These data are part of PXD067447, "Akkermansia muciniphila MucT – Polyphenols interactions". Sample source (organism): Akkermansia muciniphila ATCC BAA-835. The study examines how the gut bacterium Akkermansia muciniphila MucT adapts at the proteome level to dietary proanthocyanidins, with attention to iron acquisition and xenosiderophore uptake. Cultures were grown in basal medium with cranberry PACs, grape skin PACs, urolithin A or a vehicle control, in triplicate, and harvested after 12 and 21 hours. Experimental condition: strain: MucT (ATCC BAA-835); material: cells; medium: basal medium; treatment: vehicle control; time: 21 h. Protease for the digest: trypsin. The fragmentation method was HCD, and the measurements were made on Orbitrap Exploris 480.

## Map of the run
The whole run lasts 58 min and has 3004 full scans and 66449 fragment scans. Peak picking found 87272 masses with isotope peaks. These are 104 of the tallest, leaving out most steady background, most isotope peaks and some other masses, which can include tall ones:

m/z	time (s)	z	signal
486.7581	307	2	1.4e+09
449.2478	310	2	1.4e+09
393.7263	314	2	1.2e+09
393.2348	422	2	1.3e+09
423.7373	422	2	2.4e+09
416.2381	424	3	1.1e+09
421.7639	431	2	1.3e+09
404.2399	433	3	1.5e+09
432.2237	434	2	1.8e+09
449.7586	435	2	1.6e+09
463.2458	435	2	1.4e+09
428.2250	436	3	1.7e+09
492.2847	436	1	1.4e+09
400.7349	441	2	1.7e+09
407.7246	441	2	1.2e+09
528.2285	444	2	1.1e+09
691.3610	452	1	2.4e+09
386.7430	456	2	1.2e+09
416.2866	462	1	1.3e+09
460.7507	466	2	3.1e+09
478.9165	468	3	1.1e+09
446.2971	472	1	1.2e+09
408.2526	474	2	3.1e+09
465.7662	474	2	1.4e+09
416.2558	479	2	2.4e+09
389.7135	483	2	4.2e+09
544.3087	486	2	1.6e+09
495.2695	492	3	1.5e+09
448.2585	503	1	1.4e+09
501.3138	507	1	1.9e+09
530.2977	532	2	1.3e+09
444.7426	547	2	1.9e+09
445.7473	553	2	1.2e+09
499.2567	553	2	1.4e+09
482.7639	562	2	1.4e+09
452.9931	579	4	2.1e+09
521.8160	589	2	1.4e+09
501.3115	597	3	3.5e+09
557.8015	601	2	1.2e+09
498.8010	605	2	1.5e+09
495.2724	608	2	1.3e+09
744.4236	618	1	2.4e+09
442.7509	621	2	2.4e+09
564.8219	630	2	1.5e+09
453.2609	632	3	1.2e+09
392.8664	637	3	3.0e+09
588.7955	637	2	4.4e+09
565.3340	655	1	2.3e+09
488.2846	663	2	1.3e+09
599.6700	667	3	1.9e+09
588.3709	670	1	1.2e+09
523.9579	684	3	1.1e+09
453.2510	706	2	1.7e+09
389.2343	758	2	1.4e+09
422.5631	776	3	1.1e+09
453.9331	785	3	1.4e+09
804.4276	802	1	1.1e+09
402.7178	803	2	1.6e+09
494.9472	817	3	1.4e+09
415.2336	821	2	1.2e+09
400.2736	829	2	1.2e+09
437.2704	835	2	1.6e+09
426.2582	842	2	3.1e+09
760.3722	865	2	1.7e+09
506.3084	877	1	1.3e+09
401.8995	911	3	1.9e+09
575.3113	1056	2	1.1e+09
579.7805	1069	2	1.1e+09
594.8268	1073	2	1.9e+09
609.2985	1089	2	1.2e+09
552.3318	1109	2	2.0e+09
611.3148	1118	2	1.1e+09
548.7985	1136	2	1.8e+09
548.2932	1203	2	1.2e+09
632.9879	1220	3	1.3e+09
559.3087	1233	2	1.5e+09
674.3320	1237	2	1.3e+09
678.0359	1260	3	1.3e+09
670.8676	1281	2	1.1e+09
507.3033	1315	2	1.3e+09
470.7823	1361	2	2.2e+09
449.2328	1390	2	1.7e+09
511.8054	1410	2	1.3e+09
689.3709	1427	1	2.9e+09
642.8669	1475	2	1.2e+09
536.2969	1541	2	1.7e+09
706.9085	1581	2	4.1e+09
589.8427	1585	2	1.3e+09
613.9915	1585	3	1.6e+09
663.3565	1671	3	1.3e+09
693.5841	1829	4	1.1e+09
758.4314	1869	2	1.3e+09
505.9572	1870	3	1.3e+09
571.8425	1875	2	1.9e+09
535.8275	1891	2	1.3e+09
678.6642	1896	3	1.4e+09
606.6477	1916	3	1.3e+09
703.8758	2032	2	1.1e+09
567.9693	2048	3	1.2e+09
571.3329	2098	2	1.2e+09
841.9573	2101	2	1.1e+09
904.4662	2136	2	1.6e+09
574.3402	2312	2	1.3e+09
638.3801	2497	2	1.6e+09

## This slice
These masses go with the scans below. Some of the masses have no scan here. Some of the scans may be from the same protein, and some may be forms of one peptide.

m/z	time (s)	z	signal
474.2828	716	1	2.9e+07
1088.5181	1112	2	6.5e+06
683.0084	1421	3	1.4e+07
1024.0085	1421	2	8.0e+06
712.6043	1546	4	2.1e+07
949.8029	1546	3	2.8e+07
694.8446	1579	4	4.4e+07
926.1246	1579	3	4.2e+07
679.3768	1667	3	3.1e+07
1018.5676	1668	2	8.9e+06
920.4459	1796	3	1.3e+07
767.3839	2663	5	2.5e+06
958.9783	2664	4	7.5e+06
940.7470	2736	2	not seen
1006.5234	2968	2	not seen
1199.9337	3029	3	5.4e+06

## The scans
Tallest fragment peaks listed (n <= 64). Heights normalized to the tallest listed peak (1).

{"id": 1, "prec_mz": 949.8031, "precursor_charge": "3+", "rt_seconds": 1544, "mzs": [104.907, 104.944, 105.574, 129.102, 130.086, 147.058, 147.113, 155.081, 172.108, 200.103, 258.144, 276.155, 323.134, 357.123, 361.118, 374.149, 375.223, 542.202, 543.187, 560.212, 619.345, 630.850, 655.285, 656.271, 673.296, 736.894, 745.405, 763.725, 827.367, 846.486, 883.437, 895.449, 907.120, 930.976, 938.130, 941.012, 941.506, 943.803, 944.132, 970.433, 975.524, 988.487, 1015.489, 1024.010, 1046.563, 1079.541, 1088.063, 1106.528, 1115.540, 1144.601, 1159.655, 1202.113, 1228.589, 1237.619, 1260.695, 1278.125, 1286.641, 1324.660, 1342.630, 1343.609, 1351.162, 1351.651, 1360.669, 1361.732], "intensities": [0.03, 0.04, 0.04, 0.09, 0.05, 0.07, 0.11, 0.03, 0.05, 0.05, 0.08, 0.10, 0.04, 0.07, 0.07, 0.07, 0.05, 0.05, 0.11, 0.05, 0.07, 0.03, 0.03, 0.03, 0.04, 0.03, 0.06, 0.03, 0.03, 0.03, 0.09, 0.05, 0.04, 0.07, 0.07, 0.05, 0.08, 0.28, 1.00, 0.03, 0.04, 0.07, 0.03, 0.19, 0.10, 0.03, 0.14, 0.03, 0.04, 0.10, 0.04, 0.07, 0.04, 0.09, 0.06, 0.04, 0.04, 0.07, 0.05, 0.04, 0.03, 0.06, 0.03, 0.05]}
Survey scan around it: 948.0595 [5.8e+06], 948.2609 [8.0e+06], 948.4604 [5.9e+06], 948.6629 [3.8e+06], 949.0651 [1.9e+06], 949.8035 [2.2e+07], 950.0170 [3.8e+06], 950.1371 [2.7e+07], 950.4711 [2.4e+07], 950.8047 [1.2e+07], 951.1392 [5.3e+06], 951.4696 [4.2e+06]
Putative IDs:
1. QAC[Propionamide]ADLKADAANDQTTLAERAPFVEK - probable, 90%
Interpreted peaks:
129.102,y1-18
130.086,y1-17
147.113,y1
172.108,a2
200.103,b2
258.144,y2-18
276.155,y2
357.123,b3-17
361.118,internal-C[Propionamide]AD
374.149,b3
375.223,y3
542.202,b5-18
543.187,b5-17
560.212,b5
619.345,y5
630.850,y11^2+
655.285,b6-18
656.271,b6-17
673.296,b6
736.894,y13-17^2+
745.405,y13^2+
846.486,y7
883.437,y24^3+
895.449,y16^2+
907.120,y25^3+
930.976,y17^2+
943.803,parent-18^3+
944.132,parent-17^3+
970.433,b9-17
975.524,y8
988.487,y18^2+
1015.489,y19-17^2+
1024.010,y19^2+
1046.563,y9
1079.541,y20-17^2+
1088.063,y20^2+
1106.528,b21-17^2+
1144.601,y21^2+
1159.655,y10
1202.113,y22^2+
1228.589,b23-17^2+
1237.619,y23^2+
1260.695,y11
1278.125,b24-17^2+
1286.641,b24^2+
1324.660,y24^2+
1342.630,b25-17^2+
1351.162,b25^2+
1351.651,y25-17^2+
1361.732,y12

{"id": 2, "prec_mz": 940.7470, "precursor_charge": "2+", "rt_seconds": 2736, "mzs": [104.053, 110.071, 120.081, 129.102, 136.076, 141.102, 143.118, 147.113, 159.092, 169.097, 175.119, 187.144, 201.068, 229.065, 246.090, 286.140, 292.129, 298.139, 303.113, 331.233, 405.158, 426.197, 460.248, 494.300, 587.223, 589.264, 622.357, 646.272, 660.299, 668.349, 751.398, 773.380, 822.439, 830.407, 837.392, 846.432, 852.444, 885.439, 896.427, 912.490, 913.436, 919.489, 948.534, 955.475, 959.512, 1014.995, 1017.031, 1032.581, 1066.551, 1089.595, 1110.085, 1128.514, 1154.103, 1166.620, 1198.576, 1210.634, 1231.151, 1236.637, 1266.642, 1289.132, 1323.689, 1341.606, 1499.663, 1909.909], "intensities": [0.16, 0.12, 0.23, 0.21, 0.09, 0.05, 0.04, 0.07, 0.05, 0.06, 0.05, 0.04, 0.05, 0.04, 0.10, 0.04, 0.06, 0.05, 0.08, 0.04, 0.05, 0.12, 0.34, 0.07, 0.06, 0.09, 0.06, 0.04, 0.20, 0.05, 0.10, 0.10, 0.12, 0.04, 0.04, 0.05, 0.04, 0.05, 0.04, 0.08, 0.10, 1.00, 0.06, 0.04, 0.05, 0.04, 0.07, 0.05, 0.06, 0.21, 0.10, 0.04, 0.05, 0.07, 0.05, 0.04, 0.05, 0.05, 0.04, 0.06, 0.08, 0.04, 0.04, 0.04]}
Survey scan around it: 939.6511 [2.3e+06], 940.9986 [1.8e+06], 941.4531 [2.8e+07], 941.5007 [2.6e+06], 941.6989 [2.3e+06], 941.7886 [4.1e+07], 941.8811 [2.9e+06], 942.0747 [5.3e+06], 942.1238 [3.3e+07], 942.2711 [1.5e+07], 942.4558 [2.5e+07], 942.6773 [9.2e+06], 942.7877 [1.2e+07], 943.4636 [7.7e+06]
Putative IDs: no reliable match
Seems to contain ions of: MNGFNVLHPMGWDSFGLPAEQYAIK (3+, m/z 941.46): y1 147.113, b2 246.090, b3 303.113, y3 331.233, y4 494.300, y5 622.357, y6 751.398, y7 822.439, b8 913.436, y8 919.489, y10 1089.595, y12 1323.689, b13 1499.663, y17 1909.909

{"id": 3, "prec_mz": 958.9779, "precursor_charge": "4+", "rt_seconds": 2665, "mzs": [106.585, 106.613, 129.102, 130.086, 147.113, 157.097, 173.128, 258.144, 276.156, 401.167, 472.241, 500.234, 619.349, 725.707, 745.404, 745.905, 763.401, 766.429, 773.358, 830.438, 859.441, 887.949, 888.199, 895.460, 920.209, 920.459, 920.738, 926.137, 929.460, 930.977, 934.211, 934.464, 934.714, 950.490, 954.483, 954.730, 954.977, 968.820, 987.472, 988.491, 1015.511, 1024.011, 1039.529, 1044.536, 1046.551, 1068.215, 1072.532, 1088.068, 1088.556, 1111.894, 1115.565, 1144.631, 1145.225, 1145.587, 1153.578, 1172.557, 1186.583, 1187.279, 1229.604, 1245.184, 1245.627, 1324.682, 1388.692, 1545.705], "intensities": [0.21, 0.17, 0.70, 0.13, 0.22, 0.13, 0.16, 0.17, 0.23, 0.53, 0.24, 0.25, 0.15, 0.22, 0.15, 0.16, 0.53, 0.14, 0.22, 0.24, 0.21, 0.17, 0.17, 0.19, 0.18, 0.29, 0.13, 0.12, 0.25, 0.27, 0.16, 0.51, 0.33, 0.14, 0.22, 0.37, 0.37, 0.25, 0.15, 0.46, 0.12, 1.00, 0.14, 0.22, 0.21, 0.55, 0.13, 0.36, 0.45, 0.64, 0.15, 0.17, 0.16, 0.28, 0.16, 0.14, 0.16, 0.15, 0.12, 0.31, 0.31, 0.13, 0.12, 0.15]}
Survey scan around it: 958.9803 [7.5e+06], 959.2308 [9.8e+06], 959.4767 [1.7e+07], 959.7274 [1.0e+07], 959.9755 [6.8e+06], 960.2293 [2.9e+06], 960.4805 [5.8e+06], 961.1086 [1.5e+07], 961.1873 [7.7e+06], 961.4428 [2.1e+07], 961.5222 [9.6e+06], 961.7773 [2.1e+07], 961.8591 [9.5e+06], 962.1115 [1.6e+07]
Relative to scan 1, the neutral mass is about 985.50 Da heavier. Shared peaks include that scan's y5, y9, y13^2+, y16^2+, y17^2+, y18^2+, y19^2+ and y20^2+. Moved by the same mass: that scan's b5 to 1545.705 (b15 here).
Putative IDs:
1. VGEDVMANLKQACADLKADAANDQTTLAERAPFVEK - confident, 99%
Interpreted peaks:
129.102,a2
130.086,y1-17
147.113,y1
157.097,b2
258.144,a3
276.156,y2
401.167,b4
472.241,a5
500.234,b5
619.349,y5
725.707,y20^3+
745.404,y13^2+
745.905,y13^2+ 13C
763.401,y21^3+
773.358,b15^2+
895.460,y16^2+
920.459,b18-18^2+
926.137,y26^3+
929.460,b18^2+
930.977,y17^2+
934.211,y35^4+
934.464,y35^4+ 13C
934.714,y35^4+ 13C2
954.483,parent-18^4+
954.730,parent-17^4+
954.977,parent-17^4+ 13C
968.820,y27^3+
988.491,y18^2+
1015.511,y19-17^2+
1024.011,y19^2+
1039.529,b10-18
1044.536,y29^3+
1046.551,y9
1068.215,y30^3+
1088.068,y20^2+
1111.894,y31^3+
1153.578,b33^3+
1172.557,b23^2+
1186.583,b34^3+
1229.604,b35^3+
1388.692,y26^2+
1545.705,b15

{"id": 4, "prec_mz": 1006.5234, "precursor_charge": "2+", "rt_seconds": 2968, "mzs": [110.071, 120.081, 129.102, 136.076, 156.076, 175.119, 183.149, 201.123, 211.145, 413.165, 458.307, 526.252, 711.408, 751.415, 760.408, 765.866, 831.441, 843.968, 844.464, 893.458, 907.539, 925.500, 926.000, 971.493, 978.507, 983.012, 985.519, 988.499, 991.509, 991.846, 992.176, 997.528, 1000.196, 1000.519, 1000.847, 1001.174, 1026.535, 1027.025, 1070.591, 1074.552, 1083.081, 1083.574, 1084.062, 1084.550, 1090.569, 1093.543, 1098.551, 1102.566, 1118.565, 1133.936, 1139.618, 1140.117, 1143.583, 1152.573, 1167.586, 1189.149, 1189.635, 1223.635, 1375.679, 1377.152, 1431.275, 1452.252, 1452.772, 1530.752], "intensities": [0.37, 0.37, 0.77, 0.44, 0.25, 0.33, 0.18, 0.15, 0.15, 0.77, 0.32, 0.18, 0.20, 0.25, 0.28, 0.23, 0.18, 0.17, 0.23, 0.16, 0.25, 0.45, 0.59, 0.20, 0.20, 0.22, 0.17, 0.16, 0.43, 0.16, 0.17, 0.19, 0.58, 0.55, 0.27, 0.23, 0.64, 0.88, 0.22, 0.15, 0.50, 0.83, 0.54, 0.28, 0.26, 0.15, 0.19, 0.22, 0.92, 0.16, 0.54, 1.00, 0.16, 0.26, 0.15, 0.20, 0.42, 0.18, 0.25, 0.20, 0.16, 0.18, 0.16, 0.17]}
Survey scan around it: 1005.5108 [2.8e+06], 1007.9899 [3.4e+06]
Putative IDs: not identified

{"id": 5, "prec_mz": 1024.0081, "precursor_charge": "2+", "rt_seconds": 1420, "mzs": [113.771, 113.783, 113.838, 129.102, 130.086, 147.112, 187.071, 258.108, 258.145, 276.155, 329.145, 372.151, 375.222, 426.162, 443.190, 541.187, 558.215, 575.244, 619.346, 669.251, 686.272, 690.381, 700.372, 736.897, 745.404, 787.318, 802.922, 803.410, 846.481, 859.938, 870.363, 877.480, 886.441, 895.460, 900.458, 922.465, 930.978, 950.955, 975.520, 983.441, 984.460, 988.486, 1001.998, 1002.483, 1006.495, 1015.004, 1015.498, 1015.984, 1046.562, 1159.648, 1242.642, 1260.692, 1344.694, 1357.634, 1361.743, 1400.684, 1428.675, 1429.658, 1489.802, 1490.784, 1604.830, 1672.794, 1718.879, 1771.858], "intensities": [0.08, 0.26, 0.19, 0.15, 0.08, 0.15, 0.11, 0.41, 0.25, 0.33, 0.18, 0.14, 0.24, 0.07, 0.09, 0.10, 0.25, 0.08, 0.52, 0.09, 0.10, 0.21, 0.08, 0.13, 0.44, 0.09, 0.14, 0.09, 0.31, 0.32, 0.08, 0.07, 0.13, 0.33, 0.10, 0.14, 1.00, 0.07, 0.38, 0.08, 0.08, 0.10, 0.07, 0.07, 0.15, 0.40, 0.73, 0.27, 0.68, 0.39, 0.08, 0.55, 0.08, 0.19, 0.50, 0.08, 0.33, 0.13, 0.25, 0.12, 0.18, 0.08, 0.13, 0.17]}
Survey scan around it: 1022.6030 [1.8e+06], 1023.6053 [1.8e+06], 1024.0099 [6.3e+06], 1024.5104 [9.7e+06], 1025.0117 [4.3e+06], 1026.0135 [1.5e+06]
Relative to scan 3, the neutral mass is about 1785.88 Da lighter. The peaks in common include that scan's y1, y2, y5, y9, y13^2+, y16^2+, y17^2+ and y18^2+.
Putative IDs:
1. ADAANDQTTLAERAPFVEK - confident, 99%
Interpreted peaks:
129.102,y1-18
130.086,y1-17
147.112,y1
187.071,b2
258.108,b3
258.145,y2-18
276.155,y2
329.145,b4
372.151,internal-DAAN
375.222,y3
426.162,b5-17
443.190,b5
541.187,b6-17
558.215,b6
619.346,y5
669.251,b7-17
686.272,b7
690.381,y6
736.897,y13-17^2+
745.404,y13^2+
787.318,b8
802.922,y14^2+
846.481,y7
859.938,y15^2+
870.363,b9-18
886.441,b17^2+
895.460,y16^2+
922.465,y17-17^2+
930.978,y17^2+
950.955,b18^2+
975.520,y8
983.441,b10-18
988.486,y18^2+
1015.004,parent-18^2+
1015.498,parent-17^2+
1046.562,y9
1159.648,y10
1260.692,y11
1357.634,b13
1361.743,y12
1400.684,a14
1428.675,b14
1489.802,y13
1604.830,y14
1672.794,b16
1718.879,y15
1771.858,b17

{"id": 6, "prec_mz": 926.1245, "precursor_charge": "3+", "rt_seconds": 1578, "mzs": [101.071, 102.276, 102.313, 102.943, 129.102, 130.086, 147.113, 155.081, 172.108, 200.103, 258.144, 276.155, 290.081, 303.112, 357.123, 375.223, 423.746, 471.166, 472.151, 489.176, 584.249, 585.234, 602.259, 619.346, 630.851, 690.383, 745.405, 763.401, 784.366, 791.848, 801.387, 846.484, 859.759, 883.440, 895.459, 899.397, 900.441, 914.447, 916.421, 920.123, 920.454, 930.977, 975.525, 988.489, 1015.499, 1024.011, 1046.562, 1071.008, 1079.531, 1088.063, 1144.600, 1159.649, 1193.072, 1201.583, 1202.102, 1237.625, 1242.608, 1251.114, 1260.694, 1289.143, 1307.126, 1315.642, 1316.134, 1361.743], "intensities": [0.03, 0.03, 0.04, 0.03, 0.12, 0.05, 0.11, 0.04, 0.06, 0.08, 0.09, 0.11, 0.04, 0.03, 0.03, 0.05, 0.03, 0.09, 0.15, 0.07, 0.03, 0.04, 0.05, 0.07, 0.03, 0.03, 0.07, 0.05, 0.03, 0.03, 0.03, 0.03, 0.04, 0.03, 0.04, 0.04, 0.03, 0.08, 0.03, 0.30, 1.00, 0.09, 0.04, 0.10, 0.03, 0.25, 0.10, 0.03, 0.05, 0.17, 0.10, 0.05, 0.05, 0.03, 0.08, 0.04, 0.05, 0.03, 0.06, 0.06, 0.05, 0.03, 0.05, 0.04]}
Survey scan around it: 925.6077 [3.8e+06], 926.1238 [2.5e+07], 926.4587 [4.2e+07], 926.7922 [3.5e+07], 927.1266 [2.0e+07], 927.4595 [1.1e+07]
Relative to scan 1, the neutral mass is about 71.04 Da lighter. Shared peaks include scan 1's y16^2+, y17^2+, y18^2+, y19^2+, y20^2+, y21^2+, y22^2+ and y23^2+. Moved by the same mass, divided by the ion's charge: scan 1's b3 to 303.112, b5 to 489.176, b6 to 602.259, b24^2+ to 1251.114, b25^2+ to 1315.642.
Putative IDs:
1. QACADLKADAANDQTTLAERAPFVEK - confident, 99%
Interpreted peaks:
101.071,a1
129.102,y1-18
130.086,y1-17
147.113,y1
172.108,a2
200.103,b2
258.144,y2-18
276.155,y2
290.081,internal-CAD
303.112,b3
357.123,b4-17
375.223,y3
423.746,y7^2+
471.166,b5-18
472.151,b5-17
489.176,b5
584.249,b6-18
585.234,b6-17
602.259,b6
619.346,y5
630.851,y11^2+
690.383,y6
745.405,y13^2+
784.366,b8-17
801.387,b8
846.484,y7
859.759,y24^3+
883.440,y25^3+
895.459,y16^2+
899.397,b9-17
916.421,b9
920.123,parent-18^3+
920.454,parent-17^3+
930.977,y17^2+
975.525,y8
988.489,y18^2+
1015.499,y19-17^2+
1024.011,y19^2+
1046.562,y9
1071.008,b21-17^2+
1088.063,y20^2+
1144.600,y21^2+
1159.649,y10
1193.072,b23-17^2+
1201.583,b23^2+
1202.102,y22^2+
1237.625,y23^2+
1251.114,b24^2+
1260.694,y11
1289.143,y24^2+
1307.126,b25-17^2+
1315.642,b25^2+
1316.134,y25-17^2+
1361.743,y12

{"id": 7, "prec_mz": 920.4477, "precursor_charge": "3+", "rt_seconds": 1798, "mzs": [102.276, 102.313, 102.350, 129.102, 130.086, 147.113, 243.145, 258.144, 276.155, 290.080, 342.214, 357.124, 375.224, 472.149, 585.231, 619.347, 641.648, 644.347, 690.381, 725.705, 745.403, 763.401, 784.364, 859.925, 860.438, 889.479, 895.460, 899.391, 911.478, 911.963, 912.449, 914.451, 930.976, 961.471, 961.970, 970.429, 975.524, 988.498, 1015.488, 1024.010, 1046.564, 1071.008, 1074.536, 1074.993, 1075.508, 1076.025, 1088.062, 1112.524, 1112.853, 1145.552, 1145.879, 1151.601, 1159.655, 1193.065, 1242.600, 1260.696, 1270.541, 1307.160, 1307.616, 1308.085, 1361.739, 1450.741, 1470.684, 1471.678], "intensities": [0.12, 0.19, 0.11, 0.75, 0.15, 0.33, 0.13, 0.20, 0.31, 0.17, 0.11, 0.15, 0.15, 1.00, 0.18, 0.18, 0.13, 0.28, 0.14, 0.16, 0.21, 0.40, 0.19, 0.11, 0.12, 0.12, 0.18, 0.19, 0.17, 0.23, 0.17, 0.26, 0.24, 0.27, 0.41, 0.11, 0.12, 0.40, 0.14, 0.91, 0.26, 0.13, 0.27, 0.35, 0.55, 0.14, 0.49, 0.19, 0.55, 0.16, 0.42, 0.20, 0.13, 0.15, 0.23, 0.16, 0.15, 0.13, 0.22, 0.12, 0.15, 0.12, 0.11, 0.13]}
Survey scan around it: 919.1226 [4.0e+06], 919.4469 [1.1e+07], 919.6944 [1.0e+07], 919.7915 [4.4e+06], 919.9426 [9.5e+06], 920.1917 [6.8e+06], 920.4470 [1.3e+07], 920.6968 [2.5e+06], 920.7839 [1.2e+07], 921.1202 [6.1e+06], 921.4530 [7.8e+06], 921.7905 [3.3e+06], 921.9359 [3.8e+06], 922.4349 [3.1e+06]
Against scan 6, the neutral mass is about 17.03 Da lighter. The peaks in common include scan 6's y11, y12, y13^2+, y16^2+, y17^2+, y18^2+, y19^2+ and y20^2+. Shifted by that mass, divided by the ion's charge: scan 6's b5 to 472.149, b6 to 585.231, b8 to 784.364, b9 to 899.391, b23^2+ to 1193.065.
Putative IDs:
1. [Gln->pyro-Glu]-QACADLKADAANDQTTLAERAPFVEK - confident, 99%
Interpreted peaks:
129.102,y1-18
130.086,y1-17
147.113,y1
258.144,y2-18
276.155,y2
290.080,internal-CAD
357.124,b4
375.224,y3
472.149,b5
585.231,b6
619.347,y5
690.381,y6
745.403,y13^2+
784.364,b8
895.460,y16^2+
899.391,b9
914.451,parent-18^3+
930.976,y17^2+
970.429,b10
975.524,y8
988.498,y18^2+
1015.488,y19-17^2+
1024.010,y19^2+
1046.564,y9
1071.008,b21^2+
1088.062,y20^2+
1159.655,y10
1193.065,b23^2+
1242.600,b24^2+
1260.696,y11
1270.541,b13
1361.739,y12

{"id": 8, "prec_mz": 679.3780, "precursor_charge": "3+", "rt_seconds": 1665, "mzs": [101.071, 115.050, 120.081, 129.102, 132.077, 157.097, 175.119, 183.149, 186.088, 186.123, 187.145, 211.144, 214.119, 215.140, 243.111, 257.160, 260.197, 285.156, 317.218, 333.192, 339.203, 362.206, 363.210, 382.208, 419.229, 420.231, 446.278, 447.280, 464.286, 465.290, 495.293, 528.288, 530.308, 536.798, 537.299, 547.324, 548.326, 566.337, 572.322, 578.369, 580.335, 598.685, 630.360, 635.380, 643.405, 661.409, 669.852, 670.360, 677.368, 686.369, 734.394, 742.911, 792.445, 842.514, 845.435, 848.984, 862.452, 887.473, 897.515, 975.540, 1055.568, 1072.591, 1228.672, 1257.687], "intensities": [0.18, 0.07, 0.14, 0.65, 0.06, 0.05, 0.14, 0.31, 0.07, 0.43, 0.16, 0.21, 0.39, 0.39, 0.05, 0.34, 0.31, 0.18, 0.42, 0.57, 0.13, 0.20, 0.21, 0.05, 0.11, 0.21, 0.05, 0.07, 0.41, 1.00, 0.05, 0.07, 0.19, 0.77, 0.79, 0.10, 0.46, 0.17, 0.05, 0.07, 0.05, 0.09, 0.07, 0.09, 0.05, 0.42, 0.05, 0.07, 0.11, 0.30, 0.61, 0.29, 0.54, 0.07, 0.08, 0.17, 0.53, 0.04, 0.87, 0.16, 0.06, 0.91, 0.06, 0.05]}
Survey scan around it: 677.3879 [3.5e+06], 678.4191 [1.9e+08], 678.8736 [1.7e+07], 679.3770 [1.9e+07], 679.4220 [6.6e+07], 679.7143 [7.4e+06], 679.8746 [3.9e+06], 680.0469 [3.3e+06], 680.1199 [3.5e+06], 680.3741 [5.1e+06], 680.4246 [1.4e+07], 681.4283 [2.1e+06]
Putative IDs:
1. GGQPIVLPDRGVVALQSSSR - probable, 90%
Interpreted peaks:
101.071,imm(Q)
115.050,b2
175.119,y1
243.111,b3
339.203,internal-QPI
536.798,b11-18^2+
537.299,b11-18^2+ 13C
580.335,y11^2+
635.380,internal-PIVLPD
677.368,y6
686.369,y13^2+
734.394,y14-17^2+
742.911,y14^2+
792.445,y15^2+
848.984,y16^2+
897.515,y17^2+
1072.591,b11-18
Probably co-isolated: VGGAPLQGFNQIR (2+, m/z 678.87): b2 157.097, b3 214.119, b4 285.156, b5 382.208, b6 495.293, y4 530.308, y7 862.452, y8 975.540

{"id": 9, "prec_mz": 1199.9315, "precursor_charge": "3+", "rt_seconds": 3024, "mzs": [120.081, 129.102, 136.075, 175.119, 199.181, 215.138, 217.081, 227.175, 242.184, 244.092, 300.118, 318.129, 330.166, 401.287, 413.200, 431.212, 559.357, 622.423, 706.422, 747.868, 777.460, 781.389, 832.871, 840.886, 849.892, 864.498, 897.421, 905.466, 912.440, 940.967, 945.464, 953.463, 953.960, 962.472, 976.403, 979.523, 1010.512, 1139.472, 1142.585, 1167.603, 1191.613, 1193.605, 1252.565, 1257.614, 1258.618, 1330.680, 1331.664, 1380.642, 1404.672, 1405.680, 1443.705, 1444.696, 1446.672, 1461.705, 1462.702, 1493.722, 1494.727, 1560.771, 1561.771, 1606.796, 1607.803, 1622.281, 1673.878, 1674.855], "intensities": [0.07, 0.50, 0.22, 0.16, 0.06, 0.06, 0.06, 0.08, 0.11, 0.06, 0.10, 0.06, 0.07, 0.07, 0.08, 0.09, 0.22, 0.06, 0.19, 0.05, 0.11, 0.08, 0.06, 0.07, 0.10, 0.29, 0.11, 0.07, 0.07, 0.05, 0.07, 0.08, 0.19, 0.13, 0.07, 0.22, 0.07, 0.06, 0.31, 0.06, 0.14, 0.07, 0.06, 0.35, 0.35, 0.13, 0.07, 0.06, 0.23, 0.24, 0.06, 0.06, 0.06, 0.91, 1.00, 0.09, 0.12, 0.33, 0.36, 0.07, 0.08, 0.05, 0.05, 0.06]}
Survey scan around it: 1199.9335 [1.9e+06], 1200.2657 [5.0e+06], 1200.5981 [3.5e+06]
Putative IDs:
1. IIKPAVDNSDNYYLTDTLVGFDYDSAFGTLIR isolated at M+1 - likely, 80%
Interpreted peaks:
120.081,imm(F)
136.075,imm(Y)
175.119,y1
199.181,a2
215.138,internal-LT
217.081,internal-TD
227.175,b2
242.184,internal-IK
300.118,internal-TDT-18
318.129,internal-TDT
330.166,internal-LTD
401.287,y3
431.212,internal-LTDT
559.357,y5
622.423,b6
706.422,y6
777.460,y7
864.498,y8
945.464,y17^2+
953.463,b17-18^2+
953.960,b17-17^2+
962.472,b17^2+
979.523,y9
1010.512,b18-17^2+
1142.585,y10
1167.603,b11
1193.605,parent-18^3+
1257.614,y11
1258.618,y11 13C
1330.680,b12
1404.672,y12
1405.680,y12 13C
1443.705,y13-18
1444.696,y13-17
1461.705,y13
1462.702,y13 13C
1493.722,b13
1494.727,b13 13C
1560.771,y14
1561.771,y14 13C
1606.796,b14
1607.803,b14 13C
1673.878,y15

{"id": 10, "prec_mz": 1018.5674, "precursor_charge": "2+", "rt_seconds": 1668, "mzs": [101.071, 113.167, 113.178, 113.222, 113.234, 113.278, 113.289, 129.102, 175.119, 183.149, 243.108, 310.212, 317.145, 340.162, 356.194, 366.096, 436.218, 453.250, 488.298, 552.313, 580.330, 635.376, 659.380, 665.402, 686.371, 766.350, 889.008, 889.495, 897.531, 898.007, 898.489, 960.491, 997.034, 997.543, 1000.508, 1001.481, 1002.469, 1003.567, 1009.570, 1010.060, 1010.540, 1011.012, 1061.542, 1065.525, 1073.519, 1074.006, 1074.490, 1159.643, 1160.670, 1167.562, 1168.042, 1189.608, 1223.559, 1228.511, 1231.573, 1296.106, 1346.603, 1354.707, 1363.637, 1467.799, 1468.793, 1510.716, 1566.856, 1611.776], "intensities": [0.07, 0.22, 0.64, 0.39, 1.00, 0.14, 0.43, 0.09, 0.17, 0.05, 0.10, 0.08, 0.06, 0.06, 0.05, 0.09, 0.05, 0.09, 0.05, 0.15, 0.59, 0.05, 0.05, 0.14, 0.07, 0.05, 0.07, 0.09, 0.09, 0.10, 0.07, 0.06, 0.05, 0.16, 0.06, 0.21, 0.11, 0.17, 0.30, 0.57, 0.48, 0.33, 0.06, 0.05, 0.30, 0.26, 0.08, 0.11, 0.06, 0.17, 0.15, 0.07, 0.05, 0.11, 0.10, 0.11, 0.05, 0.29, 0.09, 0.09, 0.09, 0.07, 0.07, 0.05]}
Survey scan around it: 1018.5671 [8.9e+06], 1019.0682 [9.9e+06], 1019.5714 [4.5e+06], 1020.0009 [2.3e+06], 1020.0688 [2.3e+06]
Same neutral mass as scan 8, at another charge and at about the same time. Recurring here: that scan's b3, y1, y11^2+, y13^2+ and y17^2+.
Putative IDs:
1. GGQPIVLPDRGVVALQSSSR - probable, 90%
Interpreted peaks:
101.071,imm(Q)
175.119,y1
243.108,b3
310.212,internal-PIV
340.162,b4
436.218,y4
453.250,b5
552.313,b6
580.330,y11^2+
635.376,internal-PIVLPD
665.402,b7
686.371,y13^2+
889.008,y17-17^2+
897.531,y17^2+
1003.567,y10
1009.570,parent-18^2+
1010.060,parent-17^2+
1159.643,y11
1354.707,y13-17
1467.799,y14-17
1468.793,y14-17 13C
1566.856,y15-17

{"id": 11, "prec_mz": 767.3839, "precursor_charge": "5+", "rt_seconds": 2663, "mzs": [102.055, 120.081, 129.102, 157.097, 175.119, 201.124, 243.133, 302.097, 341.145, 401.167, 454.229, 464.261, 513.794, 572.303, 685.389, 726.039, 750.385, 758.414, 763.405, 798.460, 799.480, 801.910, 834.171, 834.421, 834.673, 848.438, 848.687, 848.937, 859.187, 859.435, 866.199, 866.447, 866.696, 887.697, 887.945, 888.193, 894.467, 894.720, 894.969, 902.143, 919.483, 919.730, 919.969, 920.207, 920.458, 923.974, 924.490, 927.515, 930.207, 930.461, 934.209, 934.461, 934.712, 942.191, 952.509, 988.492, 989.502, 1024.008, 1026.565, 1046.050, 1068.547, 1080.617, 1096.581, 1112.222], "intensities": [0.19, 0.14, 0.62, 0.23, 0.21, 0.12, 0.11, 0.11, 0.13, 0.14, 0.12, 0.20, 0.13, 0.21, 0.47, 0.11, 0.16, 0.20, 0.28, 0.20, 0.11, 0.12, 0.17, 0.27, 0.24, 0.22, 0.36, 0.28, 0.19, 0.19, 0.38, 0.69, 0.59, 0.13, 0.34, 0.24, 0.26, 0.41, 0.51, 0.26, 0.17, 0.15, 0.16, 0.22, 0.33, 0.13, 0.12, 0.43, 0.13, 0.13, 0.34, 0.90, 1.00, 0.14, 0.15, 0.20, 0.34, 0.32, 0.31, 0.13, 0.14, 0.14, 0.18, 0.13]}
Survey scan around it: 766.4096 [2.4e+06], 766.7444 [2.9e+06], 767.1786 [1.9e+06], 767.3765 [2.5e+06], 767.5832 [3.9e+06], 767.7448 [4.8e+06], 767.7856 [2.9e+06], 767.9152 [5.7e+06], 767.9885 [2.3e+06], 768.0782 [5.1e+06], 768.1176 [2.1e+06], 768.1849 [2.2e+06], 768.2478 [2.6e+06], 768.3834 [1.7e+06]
The same neutral mass as scan 3, at another charge and at about the same time. Shared peaks include scan 3's b2, b4, y18^2+, y19^2+ and y21^3+.
Putative IDs:
1. VGEDVMANLKQACADLKADAANDQTTLAERAPFVEK - possible, 60%
Interpreted peaks:
102.055,imm(E)
120.081,imm(F)
129.102,a2
157.097,b2
401.167,b4
763.405,y21^3+
920.458,b18-18^2+
988.492,y18^2+
1024.008,y19^2+

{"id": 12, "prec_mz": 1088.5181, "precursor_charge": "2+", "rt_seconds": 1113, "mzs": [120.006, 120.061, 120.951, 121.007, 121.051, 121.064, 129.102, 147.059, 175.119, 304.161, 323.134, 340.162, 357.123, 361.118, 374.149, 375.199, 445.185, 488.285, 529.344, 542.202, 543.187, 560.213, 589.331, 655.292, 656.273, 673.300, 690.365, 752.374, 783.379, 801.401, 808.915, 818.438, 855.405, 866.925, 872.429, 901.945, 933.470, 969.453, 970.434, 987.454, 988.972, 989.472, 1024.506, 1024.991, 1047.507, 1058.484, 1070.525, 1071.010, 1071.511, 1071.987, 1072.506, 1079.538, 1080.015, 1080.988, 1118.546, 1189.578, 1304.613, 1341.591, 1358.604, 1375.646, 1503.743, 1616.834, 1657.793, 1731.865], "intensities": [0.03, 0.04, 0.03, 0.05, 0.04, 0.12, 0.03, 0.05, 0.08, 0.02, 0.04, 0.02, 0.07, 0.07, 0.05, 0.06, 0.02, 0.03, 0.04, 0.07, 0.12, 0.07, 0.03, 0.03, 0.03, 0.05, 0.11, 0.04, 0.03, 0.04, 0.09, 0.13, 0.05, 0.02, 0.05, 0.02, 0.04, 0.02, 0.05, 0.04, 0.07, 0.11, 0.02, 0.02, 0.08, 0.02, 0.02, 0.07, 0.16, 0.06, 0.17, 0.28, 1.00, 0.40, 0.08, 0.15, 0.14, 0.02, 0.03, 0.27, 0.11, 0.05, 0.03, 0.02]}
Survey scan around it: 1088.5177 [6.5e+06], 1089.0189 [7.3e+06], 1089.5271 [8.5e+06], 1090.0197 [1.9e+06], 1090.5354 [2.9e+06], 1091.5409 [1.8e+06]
Relative to scan 1, the neutral mass is about 671.37 Da lighter. The peaks in common include scan 1's b3, b5 and b6. Moved by the same mass: that scan's y7 to 175.119 (y1 here), y8 to 304.161 (y2 here), y9 to 375.199 (y3 here), y10 to 488.285 (y4 here), y11 to 589.331 (y5 here).
Putative IDs:
1. QAC[Propionamide]ADLKADAANDQTTLAER - likely, 75%
Interpreted peaks:
175.119,y1
304.161,y2
357.123,b3-17
361.118,internal-C[Propionamide]AD
374.149,b3
375.199,y3
445.185,b4
488.285,y4
542.202,b5-18
543.187,b5-17
560.213,b5
589.331,y5
655.292,b6-18
656.273,b6-17
673.300,b6
752.374,y14^2+
783.379,b7-18
801.401,b7
808.915,y15^2+
818.438,y7
855.405,b8-17
872.429,b8
901.945,y17^2+
933.470,y8
969.453,b9-18
970.434,b9-17
987.454,b9
988.972,y18^2+
989.472,y18^2+ 13C
1047.507,y9
1058.484,b10
1080.015,parent-17^2+
1118.546,y10
1189.578,y11
1304.613,y12
1341.591,b13-17
1358.604,b13
1375.646,y13
1503.743,y14
1616.834,y15
1731.865,y16

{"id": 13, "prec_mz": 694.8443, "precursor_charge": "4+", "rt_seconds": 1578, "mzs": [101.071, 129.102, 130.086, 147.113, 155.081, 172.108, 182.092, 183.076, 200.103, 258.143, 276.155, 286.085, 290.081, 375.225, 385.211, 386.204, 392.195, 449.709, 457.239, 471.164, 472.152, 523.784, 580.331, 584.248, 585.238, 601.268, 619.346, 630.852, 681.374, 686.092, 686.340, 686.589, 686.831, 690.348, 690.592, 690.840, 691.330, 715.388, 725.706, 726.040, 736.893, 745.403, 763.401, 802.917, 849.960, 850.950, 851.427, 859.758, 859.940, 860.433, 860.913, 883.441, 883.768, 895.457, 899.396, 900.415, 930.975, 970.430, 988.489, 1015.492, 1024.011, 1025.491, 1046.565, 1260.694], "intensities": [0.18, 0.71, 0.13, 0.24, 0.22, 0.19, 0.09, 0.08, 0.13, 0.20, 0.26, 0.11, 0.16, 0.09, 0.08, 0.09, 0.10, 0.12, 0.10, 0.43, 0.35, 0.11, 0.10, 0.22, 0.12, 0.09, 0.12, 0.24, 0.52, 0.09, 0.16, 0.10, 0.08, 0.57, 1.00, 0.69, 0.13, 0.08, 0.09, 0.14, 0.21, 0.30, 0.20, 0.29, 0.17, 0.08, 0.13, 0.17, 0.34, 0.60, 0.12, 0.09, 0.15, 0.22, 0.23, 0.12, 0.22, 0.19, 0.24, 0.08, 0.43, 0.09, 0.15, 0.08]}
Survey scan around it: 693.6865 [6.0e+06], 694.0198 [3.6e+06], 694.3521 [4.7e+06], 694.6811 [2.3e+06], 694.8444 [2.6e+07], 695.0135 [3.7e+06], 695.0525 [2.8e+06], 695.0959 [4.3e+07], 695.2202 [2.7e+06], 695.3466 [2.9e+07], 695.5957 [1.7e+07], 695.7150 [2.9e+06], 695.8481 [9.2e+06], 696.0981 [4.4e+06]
The same neutral mass as scan 6, in a different charge state and at about the same time. Shared peaks include scan 6's y11^2+, y13^2+, y16^2+, y17^2+, y18^2+, y19^2+, y24^3+ and y25^3+.
Putative IDs:
1. QACADLKADAANDQTTLAERAPFVEK - confident, 99%
Interpreted peaks:
101.071,a1
129.102,y1-18
130.086,y1-17
147.113,y1
172.108,a2
182.092,b2-18
183.076,b2-17
200.103,b2
258.143,y2-18
276.155,y2
286.085,b3-17
290.081,internal-CAD
375.225,y3
386.204,internal-KADA
392.195,b8-18^2+
449.709,b9-18^2+
471.164,b5-18
472.152,b5-17
523.784,y9^2+
580.331,y10^2+
584.248,b6-18
585.238,b6-17
619.346,y5
630.852,y11^2+
681.374,y12^2+
690.348,parent-18^4+
690.592,parent-17^4+
690.840,parent-17^4+ 13C
725.706,y20^3+
726.040,y20^3+ 13C
736.893,y13-17^2+
745.403,y13^2+
763.401,y21^3+
802.917,y14^2+
851.427,y15-17^2+
859.758,y24^3+
859.940,y15^2+
883.441,y25^3+
883.768,y25^3+ 13C
895.457,y16^2+
899.396,b9-17
930.975,y17^2+
970.430,b10-17
988.489,y18^2+
1015.492,y19-17^2+
1024.011,y19^2+
1046.565,y9
1260.694,y11

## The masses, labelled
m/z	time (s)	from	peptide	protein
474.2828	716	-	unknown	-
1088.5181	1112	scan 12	QAC[Propionamide]ADLKADAANDQTTLAER (uncertain)	SSS sodium solute transporter superfamily (B2UQR7), if the peptide is right
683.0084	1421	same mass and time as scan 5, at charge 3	ADAANDQTTLAERAPFVEK	SSS sodium solute transporter superfamily (B2UQR7)
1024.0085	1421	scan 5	ADAANDQTTLAERAPFVEK	SSS sodium solute transporter superfamily (B2UQR7)
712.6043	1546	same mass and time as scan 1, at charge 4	QAC[Propionamide]ADLKADAANDQTTLAERAPFVEK	SSS sodium solute transporter superfamily (B2UQR7)
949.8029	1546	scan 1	QAC[Propionamide]ADLKADAANDQTTLAERAPFVEK	SSS sodium solute transporter superfamily (B2UQR7)
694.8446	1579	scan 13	QACADLKADAANDQTTLAERAPFVEK	SSS sodium solute transporter superfamily (B2UQR7)
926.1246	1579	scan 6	QACADLKADAANDQTTLAERAPFVEK	SSS sodium solute transporter superfamily (B2UQR7)
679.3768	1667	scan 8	GGQPIVLPDRGVVALQSSSR	SSS sodium solute transporter superfamily (B2UQR7)
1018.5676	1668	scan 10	GGQPIVLPDRGVVALQSSSR	SSS sodium solute transporter superfamily (B2UQR7)
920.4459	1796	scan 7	[Gln->pyro-Glu]-QACADLKADAANDQTTLAERAPFVEK	SSS sodium solute transporter superfamily (B2UQR7)
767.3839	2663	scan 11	VGEDVMANLKQACADLKADAANDQTTLAERAPFVEK (uncertain)	SSS sodium solute transporter superfamily (B2UQR7), if the peptide is right
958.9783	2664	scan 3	VGEDVMANLKQACADLKADAANDQTTLAERAPFVEK	SSS sodium solute transporter superfamily (B2UQR7)
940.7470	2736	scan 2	unknown	-
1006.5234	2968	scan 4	unknown	-
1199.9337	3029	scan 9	IIKPAVDNSDNYYLTDTLVGFDYDSAFGTLIR isolated at M+1 (uncertain)	SSS sodium solute transporter superfamily (B2UQR7), if the peptide is right

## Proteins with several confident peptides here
- Scans 1, 3, 5, 6, 7, 8, 10 and 13: 4 peptides of SSS sodium solute transporter superfamily (Amuc_0970, B2UQR7). These scans cover residues 488-523 and 726-745 of its 765 residues. Scans 9, 11 and 12 may belong here too.